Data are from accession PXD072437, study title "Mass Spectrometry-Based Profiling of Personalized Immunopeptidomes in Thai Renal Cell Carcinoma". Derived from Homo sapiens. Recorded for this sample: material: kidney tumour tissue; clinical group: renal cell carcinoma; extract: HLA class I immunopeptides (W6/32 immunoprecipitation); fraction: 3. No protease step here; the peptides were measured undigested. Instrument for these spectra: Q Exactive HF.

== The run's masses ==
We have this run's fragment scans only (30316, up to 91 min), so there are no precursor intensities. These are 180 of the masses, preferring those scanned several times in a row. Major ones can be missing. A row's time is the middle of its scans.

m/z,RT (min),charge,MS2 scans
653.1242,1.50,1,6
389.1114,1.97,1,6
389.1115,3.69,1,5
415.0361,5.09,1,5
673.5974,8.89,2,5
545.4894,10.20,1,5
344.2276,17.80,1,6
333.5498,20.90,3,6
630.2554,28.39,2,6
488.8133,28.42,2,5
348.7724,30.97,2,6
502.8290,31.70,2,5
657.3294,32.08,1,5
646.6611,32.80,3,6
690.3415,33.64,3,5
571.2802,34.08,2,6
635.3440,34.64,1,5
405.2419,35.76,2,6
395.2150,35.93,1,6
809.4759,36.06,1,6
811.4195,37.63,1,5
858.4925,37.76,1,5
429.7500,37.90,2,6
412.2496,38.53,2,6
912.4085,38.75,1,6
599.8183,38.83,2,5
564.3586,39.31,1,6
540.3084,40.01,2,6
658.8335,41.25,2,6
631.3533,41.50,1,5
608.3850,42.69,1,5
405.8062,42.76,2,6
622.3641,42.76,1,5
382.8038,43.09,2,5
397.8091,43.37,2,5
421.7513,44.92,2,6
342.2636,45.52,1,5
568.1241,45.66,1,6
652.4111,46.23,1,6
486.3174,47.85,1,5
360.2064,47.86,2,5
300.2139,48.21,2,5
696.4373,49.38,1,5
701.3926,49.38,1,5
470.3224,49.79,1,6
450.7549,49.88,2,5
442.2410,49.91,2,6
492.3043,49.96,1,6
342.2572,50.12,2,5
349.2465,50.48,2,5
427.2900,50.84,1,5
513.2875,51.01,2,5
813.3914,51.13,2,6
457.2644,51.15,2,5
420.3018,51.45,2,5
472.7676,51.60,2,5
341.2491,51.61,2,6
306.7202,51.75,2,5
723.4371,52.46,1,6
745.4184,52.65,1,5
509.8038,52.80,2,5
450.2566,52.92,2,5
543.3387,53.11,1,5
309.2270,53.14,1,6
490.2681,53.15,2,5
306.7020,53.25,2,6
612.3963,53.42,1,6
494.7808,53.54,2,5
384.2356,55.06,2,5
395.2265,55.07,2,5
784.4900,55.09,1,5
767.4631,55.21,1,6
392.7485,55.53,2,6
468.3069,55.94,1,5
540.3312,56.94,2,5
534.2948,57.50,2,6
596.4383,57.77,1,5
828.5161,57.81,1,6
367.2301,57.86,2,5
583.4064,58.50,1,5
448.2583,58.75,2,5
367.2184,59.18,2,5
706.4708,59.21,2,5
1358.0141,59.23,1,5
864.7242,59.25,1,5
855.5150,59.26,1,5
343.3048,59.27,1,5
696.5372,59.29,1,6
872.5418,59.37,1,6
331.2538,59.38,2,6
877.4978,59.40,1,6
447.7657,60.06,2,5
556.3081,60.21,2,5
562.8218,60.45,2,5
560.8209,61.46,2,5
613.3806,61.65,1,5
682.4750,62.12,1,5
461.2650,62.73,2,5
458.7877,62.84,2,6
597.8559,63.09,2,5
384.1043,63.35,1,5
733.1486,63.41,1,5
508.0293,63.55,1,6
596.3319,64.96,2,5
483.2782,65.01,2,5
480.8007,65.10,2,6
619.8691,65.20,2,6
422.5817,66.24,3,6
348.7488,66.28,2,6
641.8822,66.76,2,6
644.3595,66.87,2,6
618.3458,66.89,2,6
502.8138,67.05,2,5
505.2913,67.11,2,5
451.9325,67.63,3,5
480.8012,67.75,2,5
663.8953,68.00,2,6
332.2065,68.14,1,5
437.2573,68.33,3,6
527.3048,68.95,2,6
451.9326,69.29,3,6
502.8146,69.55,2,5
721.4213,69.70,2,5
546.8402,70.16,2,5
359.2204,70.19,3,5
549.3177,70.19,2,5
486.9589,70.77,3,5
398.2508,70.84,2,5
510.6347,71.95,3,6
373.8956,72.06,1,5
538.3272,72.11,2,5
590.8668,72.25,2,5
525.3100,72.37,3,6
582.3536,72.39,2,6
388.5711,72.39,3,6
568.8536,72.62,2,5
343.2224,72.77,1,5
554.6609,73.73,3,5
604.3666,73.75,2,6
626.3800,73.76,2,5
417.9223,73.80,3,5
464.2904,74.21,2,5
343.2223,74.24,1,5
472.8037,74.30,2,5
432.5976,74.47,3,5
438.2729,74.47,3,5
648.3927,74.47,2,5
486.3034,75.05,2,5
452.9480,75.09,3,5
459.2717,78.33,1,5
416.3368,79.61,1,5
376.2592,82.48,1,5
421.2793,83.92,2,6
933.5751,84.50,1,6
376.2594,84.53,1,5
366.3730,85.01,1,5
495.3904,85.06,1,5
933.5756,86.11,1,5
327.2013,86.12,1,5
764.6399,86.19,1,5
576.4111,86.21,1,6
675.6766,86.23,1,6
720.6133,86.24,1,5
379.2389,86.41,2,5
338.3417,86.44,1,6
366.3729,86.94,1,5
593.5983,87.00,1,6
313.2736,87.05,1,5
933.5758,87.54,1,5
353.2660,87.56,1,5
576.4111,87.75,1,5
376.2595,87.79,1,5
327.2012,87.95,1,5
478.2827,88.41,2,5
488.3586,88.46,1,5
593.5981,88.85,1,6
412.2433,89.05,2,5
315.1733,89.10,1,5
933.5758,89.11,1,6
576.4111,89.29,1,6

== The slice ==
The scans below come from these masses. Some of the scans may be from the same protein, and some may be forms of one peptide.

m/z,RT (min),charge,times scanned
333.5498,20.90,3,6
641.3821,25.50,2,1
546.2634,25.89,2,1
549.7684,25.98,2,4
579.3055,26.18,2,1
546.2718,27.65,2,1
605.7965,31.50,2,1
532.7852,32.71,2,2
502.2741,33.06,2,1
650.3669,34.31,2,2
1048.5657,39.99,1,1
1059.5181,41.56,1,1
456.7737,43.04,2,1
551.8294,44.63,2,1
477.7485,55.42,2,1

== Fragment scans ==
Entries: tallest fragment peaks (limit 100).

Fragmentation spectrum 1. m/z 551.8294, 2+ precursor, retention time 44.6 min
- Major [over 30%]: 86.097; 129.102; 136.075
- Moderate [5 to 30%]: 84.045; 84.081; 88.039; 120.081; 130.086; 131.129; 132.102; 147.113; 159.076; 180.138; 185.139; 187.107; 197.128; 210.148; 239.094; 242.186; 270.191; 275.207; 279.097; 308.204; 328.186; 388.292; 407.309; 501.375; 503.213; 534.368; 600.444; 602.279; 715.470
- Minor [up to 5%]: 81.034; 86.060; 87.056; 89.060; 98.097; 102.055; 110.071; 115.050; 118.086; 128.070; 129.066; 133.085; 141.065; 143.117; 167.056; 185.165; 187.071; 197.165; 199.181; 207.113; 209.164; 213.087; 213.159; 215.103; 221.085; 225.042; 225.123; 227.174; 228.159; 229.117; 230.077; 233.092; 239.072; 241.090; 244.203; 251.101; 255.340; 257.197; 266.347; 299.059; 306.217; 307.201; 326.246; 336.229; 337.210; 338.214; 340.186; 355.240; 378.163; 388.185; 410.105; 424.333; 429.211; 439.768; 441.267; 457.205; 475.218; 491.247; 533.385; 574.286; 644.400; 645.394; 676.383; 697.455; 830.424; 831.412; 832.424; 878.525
Call: [-17.0265]-QLYDVLIKK [almost certain]
Protein: Maltase-glucoamylase (MGAM, O43451)
Ions assigned: 147.11: y1, 275.21: y2, 388.29: y3, 501.38: y4, 600.44: y5, 715.47: y6, 878.53: y7, 439.77: y7 2+, 225.12: b2, 388.19: b3, 503.21: b4, 602.28: b5, 129.10: y1-H2O, 130.09: y1-NH3, 257.20: y2-H2O, 697.46: y6-H2O, 207.11: b2-H2O, 84.05: a1, 197.13: a2, 475.22: a4, 574.29: a5, 185.17: VL-CO internal, 187.11: DV-CO internal, 199.18: LI-CO internal, 213.16: VL internal, 215.10: DV internal, 227.17: LI internal, 242.19: IK internal, 251.10: YD-CO internal, 279.10: YD internal, 326.25: VLI internal, 328.19: DVL internal, 378.16: YDV internal, 441.27: DVLI internal, 491.25: LYDV internal, 84.08: imm. K-NH3, 86.10: imm. L/I, 88.04: imm. D, 136.08: imm. Y

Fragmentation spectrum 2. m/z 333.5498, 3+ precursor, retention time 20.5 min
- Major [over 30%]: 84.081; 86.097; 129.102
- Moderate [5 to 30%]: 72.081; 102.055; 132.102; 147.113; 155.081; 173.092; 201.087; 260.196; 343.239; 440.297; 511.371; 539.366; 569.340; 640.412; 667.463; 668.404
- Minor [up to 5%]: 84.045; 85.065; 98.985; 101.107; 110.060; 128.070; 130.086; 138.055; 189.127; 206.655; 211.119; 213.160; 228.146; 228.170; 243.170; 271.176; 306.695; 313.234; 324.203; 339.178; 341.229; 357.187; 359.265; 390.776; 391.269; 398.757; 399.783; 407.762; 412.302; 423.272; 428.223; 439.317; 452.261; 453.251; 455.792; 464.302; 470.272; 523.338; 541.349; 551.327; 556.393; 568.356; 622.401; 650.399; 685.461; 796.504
Call: KQGKVVQVI [more likely than not] / AEARLVVKL [less likely]
The fragments do not clearly separate these candidates.
Protein: Large ribosomal subunit protein uL24m (MRPL24, Q96A35), if the peptide is right
Ions assigned for the first candidate: 132.10: y1, 685.46: y6, 343.24: y6 2+, 541.35: b5, 271.18: b5 2+, 640.41: b6, 213.16: y2-H2O, 523.34: b5-H2O, 622.40: b6-H2O, 101.11: a1, 72.08: imm. V, 84.05: imm. Q-NH3, 84.08: imm. K-NH3, 86.10: imm. L/I

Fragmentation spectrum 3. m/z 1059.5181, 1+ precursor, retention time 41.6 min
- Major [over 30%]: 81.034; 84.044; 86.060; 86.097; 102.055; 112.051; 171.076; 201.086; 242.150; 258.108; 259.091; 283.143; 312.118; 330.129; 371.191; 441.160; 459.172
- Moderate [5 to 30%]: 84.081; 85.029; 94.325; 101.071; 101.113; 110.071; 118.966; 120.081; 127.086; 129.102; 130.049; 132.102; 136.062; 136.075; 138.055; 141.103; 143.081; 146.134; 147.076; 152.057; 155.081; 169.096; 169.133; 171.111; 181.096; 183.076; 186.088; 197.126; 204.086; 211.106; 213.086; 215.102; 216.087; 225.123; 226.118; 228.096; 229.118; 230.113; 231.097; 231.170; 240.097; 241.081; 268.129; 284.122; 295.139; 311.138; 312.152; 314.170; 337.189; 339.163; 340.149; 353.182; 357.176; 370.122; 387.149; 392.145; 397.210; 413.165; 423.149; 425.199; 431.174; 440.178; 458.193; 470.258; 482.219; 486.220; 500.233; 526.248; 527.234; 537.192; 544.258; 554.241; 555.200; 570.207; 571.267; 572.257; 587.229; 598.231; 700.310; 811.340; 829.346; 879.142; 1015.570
Call: EEAEIQEVL [almost certain]
Protein: Paraneoplastic antigen Ma2 (PNMA2, Q9UL42)
Ions assigned: 132.10: y1, 231.17: y2, 259.09: b2, 330.13: b3, 459.17: b4, 572.26: b5, 700.31: b6, 829.35: b7, 470.26: y4-H2O, 441.16: b4-H2O, 554.24: b5-H2O, 811.34: b7-H2O, 102.06: a1, 231.10: a2, 431.17: a4, 544.26: a5, 314.17: AEI internal, 339.16: QEV-H2O internal, 353.18: EIQ-H2O internal, 357.18: QEV internal, 371.19: EIQ internal, 500.23: EIQE internal, 84.04: imm. E-H2O, 86.10: imm. L/I, 101.07: imm. Q

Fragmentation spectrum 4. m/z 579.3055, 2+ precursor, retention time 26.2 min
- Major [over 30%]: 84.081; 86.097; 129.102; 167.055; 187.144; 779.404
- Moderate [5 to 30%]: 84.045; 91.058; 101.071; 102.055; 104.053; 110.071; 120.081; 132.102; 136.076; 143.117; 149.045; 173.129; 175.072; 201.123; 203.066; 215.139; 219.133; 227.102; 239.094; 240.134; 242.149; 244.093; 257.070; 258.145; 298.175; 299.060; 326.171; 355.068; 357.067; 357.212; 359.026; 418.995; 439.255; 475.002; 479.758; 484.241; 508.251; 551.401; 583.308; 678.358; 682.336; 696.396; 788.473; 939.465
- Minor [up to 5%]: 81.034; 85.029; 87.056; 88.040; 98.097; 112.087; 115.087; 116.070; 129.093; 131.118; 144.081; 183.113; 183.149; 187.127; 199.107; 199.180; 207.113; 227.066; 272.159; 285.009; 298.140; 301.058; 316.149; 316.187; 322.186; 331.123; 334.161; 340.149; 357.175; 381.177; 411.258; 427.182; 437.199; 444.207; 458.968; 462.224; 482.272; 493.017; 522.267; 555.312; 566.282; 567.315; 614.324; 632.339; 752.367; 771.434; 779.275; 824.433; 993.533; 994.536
Call: KEPEVLQDSL [almost certain]
Protein: NBPF family member NBPF1 (NBPF1, Q3BBV0) (or a close relative)
Ions assigned: 132.10: y1, 219.13: y2, 334.16: y3, 462.22: y4, 258.15: b2, 484.24: b4, 583.31: b5, 696.40: b6, 201.12: y2-H2O, 316.15: y3-H2O, 444.21: y4-H2O, 240.13: b2-H2O, 566.28: b5-NH3, 555.31: a5, 326.17: PEV internal, 331.12: QDS internal, 357.18: LQD internal, 439.26: PEVL internal, 567.32: PEVLQ internal, 84.05: imm. E-H2O, 84.08: imm. K-NH3, 86.10: imm. L/I, 88.04: imm. D, 101.07: imm. Q, 102.06: imm. E

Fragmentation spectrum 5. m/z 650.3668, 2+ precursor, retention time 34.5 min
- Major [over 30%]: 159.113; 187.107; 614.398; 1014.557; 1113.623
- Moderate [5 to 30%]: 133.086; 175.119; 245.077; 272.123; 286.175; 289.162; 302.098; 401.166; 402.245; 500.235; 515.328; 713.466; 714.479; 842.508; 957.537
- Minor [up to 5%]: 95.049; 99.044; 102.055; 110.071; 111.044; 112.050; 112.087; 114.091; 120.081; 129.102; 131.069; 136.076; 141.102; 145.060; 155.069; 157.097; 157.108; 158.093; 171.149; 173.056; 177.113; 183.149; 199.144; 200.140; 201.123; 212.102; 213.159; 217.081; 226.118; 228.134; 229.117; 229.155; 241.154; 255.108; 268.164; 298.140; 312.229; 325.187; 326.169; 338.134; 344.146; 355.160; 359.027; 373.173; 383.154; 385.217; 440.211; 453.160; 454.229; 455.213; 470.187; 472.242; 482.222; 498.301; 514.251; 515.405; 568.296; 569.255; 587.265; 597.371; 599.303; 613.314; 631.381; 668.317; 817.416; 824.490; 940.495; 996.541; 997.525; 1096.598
Call: SVVGDEVVLINR [almost certain]
Protein: A-kinase anchor protein 1, mitochondrial (AKAP1, Q92667)
Ions assigned: 175.12: y1, 289.16: y2, 402.25: y3, 515.33: y4, 614.40: y5, 713.47: y6, 842.51: y7, 957.54: y8, 1014.56: y9, 1113.62: y10, 187.11: b2, 286.18: b3, 587.27: b6, 157.11: y1-H2O, 158.09: y1-NH3, 385.22: y3-NH3, 498.30: y4-NH3, 597.37: y5-NH3, 824.49: y7-H2O, 996.54: y9-H2O, 997.53: y9-NH3, 1096.60: y10-NH3, 268.16: b3-H2O, 325.19: b4-H2O, 440.21: b5-H2O, 569.26: b6-H2O, 159.11: a2, 129.10: VG-CO internal, 145.06: GD-CO internal, 157.10: VG internal, 171.15: VV-CO internal, 173.06: GD internal, 199.14: VV internal, 200.14: IN-CO internal, 201.12: EV-CO internal, 213.16: VL internal, 217.08: DE-CO internal, 228.13: IN internal, 229.12: EV internal, 245.08: DE internal, 272.12: VGD internal, 302.10: GDE internal, 312.23: VVL internal, 344.15: DEV internal, 401.17: VGDE internal, 102.06: imm. E, 112.09: imm. R-NH3

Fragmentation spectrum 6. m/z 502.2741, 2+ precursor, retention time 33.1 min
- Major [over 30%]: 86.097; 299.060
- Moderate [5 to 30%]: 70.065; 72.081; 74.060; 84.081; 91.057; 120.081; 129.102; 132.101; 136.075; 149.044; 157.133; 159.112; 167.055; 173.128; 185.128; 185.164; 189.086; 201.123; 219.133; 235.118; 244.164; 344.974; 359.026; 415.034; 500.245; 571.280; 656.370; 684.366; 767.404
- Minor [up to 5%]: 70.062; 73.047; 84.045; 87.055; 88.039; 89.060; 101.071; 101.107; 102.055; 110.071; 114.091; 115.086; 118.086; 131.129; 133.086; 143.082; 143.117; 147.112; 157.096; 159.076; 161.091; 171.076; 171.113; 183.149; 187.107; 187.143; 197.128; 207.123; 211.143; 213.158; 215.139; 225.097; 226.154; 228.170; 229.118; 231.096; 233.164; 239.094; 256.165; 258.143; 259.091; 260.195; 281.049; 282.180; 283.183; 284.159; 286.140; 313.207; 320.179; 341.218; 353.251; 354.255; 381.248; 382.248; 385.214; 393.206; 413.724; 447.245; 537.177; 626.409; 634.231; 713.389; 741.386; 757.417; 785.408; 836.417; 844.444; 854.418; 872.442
Call: RLDDALTSI [almost certain]
Protein: Alkylglycerol monooxygenase (AGMO, Q6ZNB7)
Ions assigned: 132.10: y1, 219.13: y2, 320.18: y3, 385.21: b3, 500.25: b4, 571.28: b5, 286.14: b5 2+, 684.37: b6, 785.41: b7, 393.21: b7 2+, 872.44: b8, 114.09: y1-H2O, 201.12: y2-H2O, 767.40: b7-H2O, 854.42: b8-H2O, 656.37: a6, 757.42: a7, 844.44: a8, 74.06: imm. T, 86.10: imm. L/I, 88.04: imm. D

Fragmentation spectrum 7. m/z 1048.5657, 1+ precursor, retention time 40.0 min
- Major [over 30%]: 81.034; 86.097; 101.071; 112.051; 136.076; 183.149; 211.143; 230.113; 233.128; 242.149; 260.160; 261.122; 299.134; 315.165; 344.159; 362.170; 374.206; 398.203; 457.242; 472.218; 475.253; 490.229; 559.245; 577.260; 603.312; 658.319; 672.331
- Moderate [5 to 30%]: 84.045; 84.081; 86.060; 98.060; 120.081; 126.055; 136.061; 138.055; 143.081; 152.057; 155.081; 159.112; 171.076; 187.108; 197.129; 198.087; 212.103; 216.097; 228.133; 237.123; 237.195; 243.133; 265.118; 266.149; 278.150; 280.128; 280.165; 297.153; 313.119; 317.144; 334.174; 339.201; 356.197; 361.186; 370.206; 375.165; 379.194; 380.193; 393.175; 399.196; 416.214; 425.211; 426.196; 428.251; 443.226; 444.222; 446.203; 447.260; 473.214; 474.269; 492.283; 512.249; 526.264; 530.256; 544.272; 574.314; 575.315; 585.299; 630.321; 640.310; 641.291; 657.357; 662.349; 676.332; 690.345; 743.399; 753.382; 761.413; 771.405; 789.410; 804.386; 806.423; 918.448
Call: LPYTQSVQI [almost certain]
Protein: A-kinase anchor protein 1, mitochondrial (AKAP1, Q92667)
Ions assigned: 260.16: y2, 574.31: y5, 211.14: b2, 374.21: b3, 475.25: b4, 603.31: b5, 690.35: b6, 789.41: b7, 242.15: y2-H2O, 428.25: y4-H2O, 657.36: y6-H2O, 918.45: y8-NH3, 457.24: b4-H2O, 585.30: b5-H2O, 672.33: b6-H2O, 771.41: b7-H2O, 183.15: a2, 447.26: a4, 575.32: a5, 662.35: a6, 761.41: a7, 297.15: QSV-H2O internal, 299.13: TQS-H2O internal, 315.17: QSV internal, 317.14: TQS internal, 344.16: PYT-H2O internal, 362.17: PYT internal, 375.17: YTQ-H2O internal, 393.18: YTQ internal, 416.21: TQSV internal, 443.23: QSVQ internal, 490.23: PYTQ internal, 577.26: PYTQS internal, 676.33: PYTQSV internal, 84.05: imm. Q-NH3, 86.10: imm. L/I, 101.07: imm. Q, 136.08: imm. Y

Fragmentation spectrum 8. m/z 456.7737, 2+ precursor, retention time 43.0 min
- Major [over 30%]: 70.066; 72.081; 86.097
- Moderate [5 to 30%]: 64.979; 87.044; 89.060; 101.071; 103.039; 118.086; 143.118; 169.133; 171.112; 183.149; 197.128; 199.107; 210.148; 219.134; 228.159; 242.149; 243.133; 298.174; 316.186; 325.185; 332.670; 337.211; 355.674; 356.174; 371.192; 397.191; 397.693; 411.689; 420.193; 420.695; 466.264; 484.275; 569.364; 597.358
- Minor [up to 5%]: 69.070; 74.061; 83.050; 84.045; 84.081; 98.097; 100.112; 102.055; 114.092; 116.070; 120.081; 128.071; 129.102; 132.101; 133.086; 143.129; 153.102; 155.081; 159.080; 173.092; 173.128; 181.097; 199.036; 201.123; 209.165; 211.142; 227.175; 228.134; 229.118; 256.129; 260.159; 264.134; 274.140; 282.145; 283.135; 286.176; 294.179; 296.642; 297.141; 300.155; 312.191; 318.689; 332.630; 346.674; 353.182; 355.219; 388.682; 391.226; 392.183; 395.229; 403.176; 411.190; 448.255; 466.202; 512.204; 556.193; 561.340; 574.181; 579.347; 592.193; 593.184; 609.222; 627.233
Call: LPTTALPTV [almost certain]
Protein: MLX-interacting protein (MLXIP, Q9HAP2)
Ions assigned: 118.09: y1, 219.13: y2, 316.19: y3, 211.14: b2, 312.19: b3, 484.28: b5, 597.36: b6, 201.12: y2-H2O, 298.17: y3-H2O, 294.18: b3-H2O, 395.23: b4-H2O, 466.26: b5-H2O, 579.35: b6-H2O, 183.15: a2, 569.36: a6, 448.26: prec-NH3 2+, 155.08: TA-H2O internal, 171.11: PT-CO internal, 173.09: TA internal, 181.10: PT-H2O internal, 199.11: PT internal, 256.13: TTA-H2O internal, 274.14: TTA internal, 282.15: PTT-H2O internal, 286.18: TAL internal, 300.16: PTT internal, 371.19: PTTA internal, 70.07: imm. P, 72.08: imm. V, 74.06: imm. T, 86.10: imm. L/I

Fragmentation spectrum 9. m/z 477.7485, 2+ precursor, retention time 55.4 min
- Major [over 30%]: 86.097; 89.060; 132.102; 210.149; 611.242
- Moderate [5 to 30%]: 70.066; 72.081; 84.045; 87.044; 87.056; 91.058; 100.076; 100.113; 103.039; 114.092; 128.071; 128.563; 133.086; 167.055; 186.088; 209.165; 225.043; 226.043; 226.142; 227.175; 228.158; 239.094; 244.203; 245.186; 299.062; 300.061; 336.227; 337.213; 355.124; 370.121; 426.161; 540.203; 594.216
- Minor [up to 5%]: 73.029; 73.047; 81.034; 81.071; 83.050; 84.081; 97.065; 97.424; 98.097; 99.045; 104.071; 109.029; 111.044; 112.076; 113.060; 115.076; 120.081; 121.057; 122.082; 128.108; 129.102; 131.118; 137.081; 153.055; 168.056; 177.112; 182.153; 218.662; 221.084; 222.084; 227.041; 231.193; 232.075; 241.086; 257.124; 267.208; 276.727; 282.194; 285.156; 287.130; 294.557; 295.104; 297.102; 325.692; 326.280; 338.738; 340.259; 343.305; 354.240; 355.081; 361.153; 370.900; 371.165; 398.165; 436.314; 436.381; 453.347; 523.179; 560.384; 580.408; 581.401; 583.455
Call: [-17.0265]-QENANAVLL [almost certain]
Protein: Paraneoplastic antigen Ma2 (PNMA2, Q9UL42)
Ions assigned: 132.10: y1, 245.19: y2, 355.12: b3, 426.16: b4, 540.20: b5, 611.24: b6, 114.09: y1-H2O, 227.18: y2-H2O, 523.18: b5-NH3, 594.22: b6-NH3, 84.05: a1, 398.17: a4, 257.12: ANA internal, 285.16: NAV internal, 371.17: NANA internal, 72.08: imm. V, 86.10: imm. L/I, 87.06: imm. N

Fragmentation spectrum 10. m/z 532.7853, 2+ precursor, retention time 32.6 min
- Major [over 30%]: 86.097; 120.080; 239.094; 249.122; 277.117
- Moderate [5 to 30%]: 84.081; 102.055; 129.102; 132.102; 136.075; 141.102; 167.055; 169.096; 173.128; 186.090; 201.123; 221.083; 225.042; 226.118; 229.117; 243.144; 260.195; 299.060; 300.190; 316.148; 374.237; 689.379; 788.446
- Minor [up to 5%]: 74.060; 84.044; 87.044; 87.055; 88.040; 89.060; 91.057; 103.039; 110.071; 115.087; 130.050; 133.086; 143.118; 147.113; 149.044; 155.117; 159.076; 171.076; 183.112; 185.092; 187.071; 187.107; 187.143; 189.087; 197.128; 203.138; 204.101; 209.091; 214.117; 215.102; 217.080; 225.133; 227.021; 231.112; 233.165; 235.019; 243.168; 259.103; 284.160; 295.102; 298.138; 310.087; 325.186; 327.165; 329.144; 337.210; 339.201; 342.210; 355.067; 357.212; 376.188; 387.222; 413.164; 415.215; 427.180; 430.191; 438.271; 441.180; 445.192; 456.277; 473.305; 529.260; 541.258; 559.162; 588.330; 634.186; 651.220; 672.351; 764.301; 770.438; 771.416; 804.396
Call: FEVTDVNKL [almost certain]
Protein: IQ motif and SEC7 domain-containing protein 3 (IQSEC3, Q9UPP2)
Ions assigned: 132.10: y1, 260.20: y2, 374.24: y3, 473.31: y4, 588.33: y5, 689.38: y6, 788.45: y7, 277.12: b2, 376.19: b3, 243.17: y2-NH3, 357.21: y3-NH3, 456.28: y4-NH3, 672.35: y6-NH3, 770.44: y7-H2O, 771.42: y7-NH3, 259.10: b2-H2O, 249.12: a2, 173.13: VT-CO internal, 183.11: VT-H2O internal, 187.11: DV-CO internal, 189.09: TD-CO internal, 201.12: VT internal, 214.12: VN internal, 215.10: DV internal, 217.08: TD internal, 229.12: EV internal, 243.14: NK internal, 298.14: VTD-H2O internal, 316.15: VTD internal, 329.14: DVN internal, 342.21: VNK internal, 415.22: VTDV internal, 430.19: TDVN internal, 445.19: EVTD internal, 74.06: imm. T, 84.04: imm. E-H2O, 84.08: imm. K-NH3, 86.10: imm. L/I, 87.06: imm. N, 88.04: imm. D, 102.06: imm. E, 120.08: imm. F

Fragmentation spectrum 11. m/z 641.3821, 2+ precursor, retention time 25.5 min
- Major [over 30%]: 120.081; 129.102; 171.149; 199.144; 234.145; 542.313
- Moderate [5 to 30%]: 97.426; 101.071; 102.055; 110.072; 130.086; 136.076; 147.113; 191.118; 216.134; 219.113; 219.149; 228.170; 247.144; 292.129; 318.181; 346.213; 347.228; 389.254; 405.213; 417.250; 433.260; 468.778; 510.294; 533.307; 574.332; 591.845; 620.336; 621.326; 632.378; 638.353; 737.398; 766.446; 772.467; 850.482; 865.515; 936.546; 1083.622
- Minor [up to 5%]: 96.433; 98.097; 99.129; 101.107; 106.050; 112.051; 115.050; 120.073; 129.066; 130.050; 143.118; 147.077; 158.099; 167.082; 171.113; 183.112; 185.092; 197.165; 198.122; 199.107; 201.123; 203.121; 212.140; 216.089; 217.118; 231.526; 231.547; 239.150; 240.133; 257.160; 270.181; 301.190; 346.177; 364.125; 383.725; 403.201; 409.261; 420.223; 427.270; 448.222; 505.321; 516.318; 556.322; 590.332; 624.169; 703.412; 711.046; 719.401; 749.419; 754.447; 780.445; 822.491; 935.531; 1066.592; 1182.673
Call: VVFAVKQYISK [almost certain]
Protein: Vacuolar protein sorting-associated protein 45 (VPS45, Q9NRW7)
Ions assigned: 147.11: y1, 234.15: y2, 347.23: y3, 510.29: y4, 638.35: y5, 766.45: y6, 383.73: y6 2+, 865.52: y7, 433.26: y7 2+, 936.55: y8, 468.78: y8 2+, 1083.62: y9, 542.31: y9 2+, 1182.67: y10, 591.85: y10 2+, 199.14: b2, 346.21: b3, 417.25: b4, 516.32: b5, 772.47: b7, 935.53: b8, 129.10: y1-H2O, 130.09: y1-NH3, 216.13: y2-H2O, 217.12: y2-NH3, 620.34: y5-H2O, 621.33: y5-NH3, 749.42: y6-NH3, 1066.59: y9-NH3, 533.31: y9-H2O 2+, 171.15: a2, 389.25: a4, 632.38: prec-H2O 2+, 143.12: AV-CO internal, 171.11: AV internal, 183.11: IS-H2O internal, 191.12: FA-CO internal, 201.12: IS internal, 219.11: FA internal, 219.15: VF-CO internal, 228.17: VK internal, 247.14: VF internal, 257.16: KQ internal, 292.13: QY internal, 318.18: VFA internal, 405.21: QYI internal, 420.22: KQY internal, 101.07: imm. Q, 101.11: imm. K, 120.08: imm. F, 136.08: imm. Y

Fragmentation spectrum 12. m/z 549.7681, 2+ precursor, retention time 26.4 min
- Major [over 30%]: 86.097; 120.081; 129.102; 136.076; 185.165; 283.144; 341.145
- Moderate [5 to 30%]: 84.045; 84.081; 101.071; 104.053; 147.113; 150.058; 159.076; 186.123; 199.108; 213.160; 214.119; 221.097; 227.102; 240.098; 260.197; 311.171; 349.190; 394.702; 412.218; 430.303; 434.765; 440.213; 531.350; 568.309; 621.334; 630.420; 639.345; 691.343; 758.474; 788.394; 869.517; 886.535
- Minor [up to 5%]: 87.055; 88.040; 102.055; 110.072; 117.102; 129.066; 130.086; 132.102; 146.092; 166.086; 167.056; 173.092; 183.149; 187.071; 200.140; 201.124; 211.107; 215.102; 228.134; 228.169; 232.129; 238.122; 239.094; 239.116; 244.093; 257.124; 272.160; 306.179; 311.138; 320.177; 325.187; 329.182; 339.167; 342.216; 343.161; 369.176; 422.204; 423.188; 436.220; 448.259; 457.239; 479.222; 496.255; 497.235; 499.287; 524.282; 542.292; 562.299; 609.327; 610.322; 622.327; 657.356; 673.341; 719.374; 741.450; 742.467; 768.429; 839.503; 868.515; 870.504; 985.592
Call: YFPENVKAM [almost certain]
Protein: Protein flightless-1 homolog (FLII, Q13045)
Ions assigned: 150.06: y1, 221.10: y2, 349.19: y3, 448.26: y4, 562.30: y5, 691.34: y6, 788.39: y7, 394.70: y7 2+, 311.14: b2, 283.14: a2, 341.15: PEN internal, 343.16: ENV internal, 440.21: PENV internal, 568.31: PENVK internal, 639.35: PENVKA internal, 84.05: imm. E-H2O, 84.08: imm. K-NH3, 87.06: imm. N, 102.06: imm. E, 104.05: imm. M, 120.08: imm. F, 136.08: imm. Y

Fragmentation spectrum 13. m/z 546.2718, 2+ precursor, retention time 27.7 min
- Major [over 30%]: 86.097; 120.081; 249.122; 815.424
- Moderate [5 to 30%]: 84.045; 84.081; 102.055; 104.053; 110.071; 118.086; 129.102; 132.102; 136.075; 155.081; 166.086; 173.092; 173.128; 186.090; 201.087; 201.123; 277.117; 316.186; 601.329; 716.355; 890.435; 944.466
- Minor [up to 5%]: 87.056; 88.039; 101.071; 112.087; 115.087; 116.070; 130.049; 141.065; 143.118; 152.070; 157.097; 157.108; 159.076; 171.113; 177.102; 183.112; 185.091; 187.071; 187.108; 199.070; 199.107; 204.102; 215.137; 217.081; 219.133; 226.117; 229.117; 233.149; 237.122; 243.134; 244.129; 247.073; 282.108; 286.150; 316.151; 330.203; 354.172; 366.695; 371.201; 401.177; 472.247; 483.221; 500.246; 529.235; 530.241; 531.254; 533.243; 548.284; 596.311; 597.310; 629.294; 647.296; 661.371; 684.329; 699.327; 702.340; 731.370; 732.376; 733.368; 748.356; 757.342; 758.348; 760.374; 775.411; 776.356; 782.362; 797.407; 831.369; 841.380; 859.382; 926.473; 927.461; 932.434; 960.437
Call: FEVDREPSL [almost certain]
Protein: General transcription factor 3C polypeptide 1 (GTF3C1, Q12789)
Ions assigned: 132.10: y1, 219.13: y2, 316.19: y3, 601.33: y5, 716.36: y6, 815.42: y7, 944.47: y8, 277.12: b2, 776.36: b6, 960.44: b8, 201.12: y2-H2O, 699.33: y6-NH3, 797.41: y7-H2O, 758.35: b6-H2O, 249.12: a2, 748.36: a6, 157.10: PS-CO internal, 185.09: PS internal, 229.12: EV internal, 286.15: RE internal, 371.20: VDR internal, 401.18: DRE internal, 500.25: EVDR internal, 84.05: imm. E-H2O, 86.10: imm. L/I, 88.04: imm. D, 102.06: imm. E, 112.09: imm. R-NH3, 120.08: imm. F

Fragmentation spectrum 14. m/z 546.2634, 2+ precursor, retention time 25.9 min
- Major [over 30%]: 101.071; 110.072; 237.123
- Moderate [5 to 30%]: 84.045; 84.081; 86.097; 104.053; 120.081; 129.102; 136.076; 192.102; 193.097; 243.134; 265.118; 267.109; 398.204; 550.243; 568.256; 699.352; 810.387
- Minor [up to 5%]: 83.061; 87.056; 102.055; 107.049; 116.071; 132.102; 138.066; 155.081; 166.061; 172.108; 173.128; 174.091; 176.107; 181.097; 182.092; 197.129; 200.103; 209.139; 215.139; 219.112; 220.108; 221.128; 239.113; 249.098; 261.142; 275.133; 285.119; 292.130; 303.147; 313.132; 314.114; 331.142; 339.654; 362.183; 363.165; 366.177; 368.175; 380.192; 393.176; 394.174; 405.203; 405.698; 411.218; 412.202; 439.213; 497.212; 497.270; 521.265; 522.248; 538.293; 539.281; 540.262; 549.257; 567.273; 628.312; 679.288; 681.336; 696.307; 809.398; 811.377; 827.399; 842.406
Call: TYQAMVHEL [almost certain]
Protein: Vacuolar protein sorting-associated protein 45 (VPS45, Q9NRW7)
Ions assigned: 132.10: y1, 261.14: y2, 398.20: y3, 497.27: y4, 628.31: y5, 699.35: y6, 827.40: y7, 265.12: b2, 393.18: b3, 243.13: y2-H2O, 380.19: y3-H2O, 681.34: y6-H2O, 809.40: y7-H2O, 810.39: y7-NH3, 405.20: y7-H2O 2+, 405.70: y7-NH3 2+, 237.12: a2, 172.11: QA-CO internal, 200.10: QA internal, 239.11: HE-CO internal, 249.10: HE-H2O internal, 267.11: HE internal, 292.13: YQ internal, 331.14: QAM internal, 363.17: YQA internal, 366.18: VHE internal, 368.18: MVH internal, 439.21: AMVH internal, 84.05: imm. E-H2O, 86.10: imm. L/I, 101.07: imm. Q, 102.06: imm. E, 104.05: imm. M, 110.07: imm. H, 136.08: imm. Y

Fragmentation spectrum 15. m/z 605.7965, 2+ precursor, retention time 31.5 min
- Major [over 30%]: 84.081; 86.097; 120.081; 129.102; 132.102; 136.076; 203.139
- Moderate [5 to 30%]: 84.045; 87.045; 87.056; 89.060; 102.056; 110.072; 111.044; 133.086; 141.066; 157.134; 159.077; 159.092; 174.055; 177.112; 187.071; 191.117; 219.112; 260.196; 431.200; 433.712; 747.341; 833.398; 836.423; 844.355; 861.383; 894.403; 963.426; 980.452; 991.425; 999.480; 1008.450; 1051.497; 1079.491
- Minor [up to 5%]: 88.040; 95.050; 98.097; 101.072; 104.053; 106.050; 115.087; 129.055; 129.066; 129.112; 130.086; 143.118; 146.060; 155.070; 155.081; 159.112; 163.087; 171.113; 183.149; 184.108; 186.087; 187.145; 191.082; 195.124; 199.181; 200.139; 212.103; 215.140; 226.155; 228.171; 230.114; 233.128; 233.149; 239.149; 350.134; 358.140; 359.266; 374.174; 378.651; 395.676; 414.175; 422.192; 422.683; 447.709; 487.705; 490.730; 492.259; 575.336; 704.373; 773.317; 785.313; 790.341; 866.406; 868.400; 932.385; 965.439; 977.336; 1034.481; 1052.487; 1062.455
Call: NPYDRGSAFAI [almost certain]
Protein: ATP-dependent RNA helicase DDX1 (DDX1, Q92499)
Ions assigned: 132.10: y1, 203.14: y2, 836.42: y8, 999.48: y9, 212.10: b2, 790.34: b7, 395.68: b7 2+, 861.38: b8, 431.20: b8 2+, 1008.45: b9, 1079.49: b10, 704.37: y7-NH3, 358.14: b3-NH3, 773.32: b7-NH3, 844.36: b8-NH3, 422.19: b8-H2O 2+, 422.68: b8-NH3 2+, 991.43: b9-NH3, 1062.46: b10-NH3, 87.06: a1, 184.11: a2, 980.45: a9, 1051.50: a10, 141.07: SA-H2O internal, 159.08: SA internal, 191.12: AF-CO internal, 219.11: AF internal, 86.10: imm. L/I, 88.04: imm. D, 120.08: imm. F, 129.11: imm. R, 136.08: imm. Y

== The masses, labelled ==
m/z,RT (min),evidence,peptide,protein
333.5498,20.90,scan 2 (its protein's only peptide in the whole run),KQGKVVQVI (uncertain),"MRPL24, if the peptide is right (rests on one peptide)"
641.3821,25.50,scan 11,VVFAVKQYISK,VPS45
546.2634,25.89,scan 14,TYQAMVHEL,VPS45
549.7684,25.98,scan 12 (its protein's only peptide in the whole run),YFPENVKAM,FLII (rests on one peptide)
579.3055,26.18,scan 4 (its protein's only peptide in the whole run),KEPEVLQDSL,NBPF1 (or a close relative) (rests on one peptide)
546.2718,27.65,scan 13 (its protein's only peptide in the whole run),FEVDREPSL,GTF3C1 (rests on one peptide)
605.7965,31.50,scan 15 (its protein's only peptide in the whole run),NPYDRGSAFAI,DDX1 (rests on one peptide)
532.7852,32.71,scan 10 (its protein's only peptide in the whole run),FEVTDVNKL,IQSEC3 (rests on one peptide)
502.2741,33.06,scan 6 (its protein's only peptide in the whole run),RLDDALTSI,AGMO (rests on one peptide)
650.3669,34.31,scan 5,SVVGDEVVLINR,AKAP1
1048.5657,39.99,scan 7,LPYTQSVQI,AKAP1
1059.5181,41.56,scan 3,EEAEIQEVL,PNMA2
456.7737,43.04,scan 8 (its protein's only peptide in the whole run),LPTTALPTV,MLXIP (rests on one peptide)
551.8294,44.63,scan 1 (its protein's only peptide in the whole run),[-17.0265]-QLYDVLIKK,MGAM (rests on one peptide)
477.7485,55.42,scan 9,[-17.0265]-QENANAVLL,PNMA2

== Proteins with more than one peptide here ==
- Scans 3 and 9: 2 peptides of Paraneoplastic antigen Ma2 (PNMA2, Q9UL42). These scans cover residues 31-39 and 59-67 of its 364 residues.
- Scans 5 and 7: 2 peptides of A-kinase anchor protein 1, mitochondrial (AKAP1, Q92667). These scans cover residues 646-654 and 874-885 of its 903 residues.
- Scans 11 and 14: 2 peptides of Vacuolar protein sorting-associated protein 45 (VPS45, Q9NRW7). These scans cover residues 3-13 and 231-239 of its 570 residues.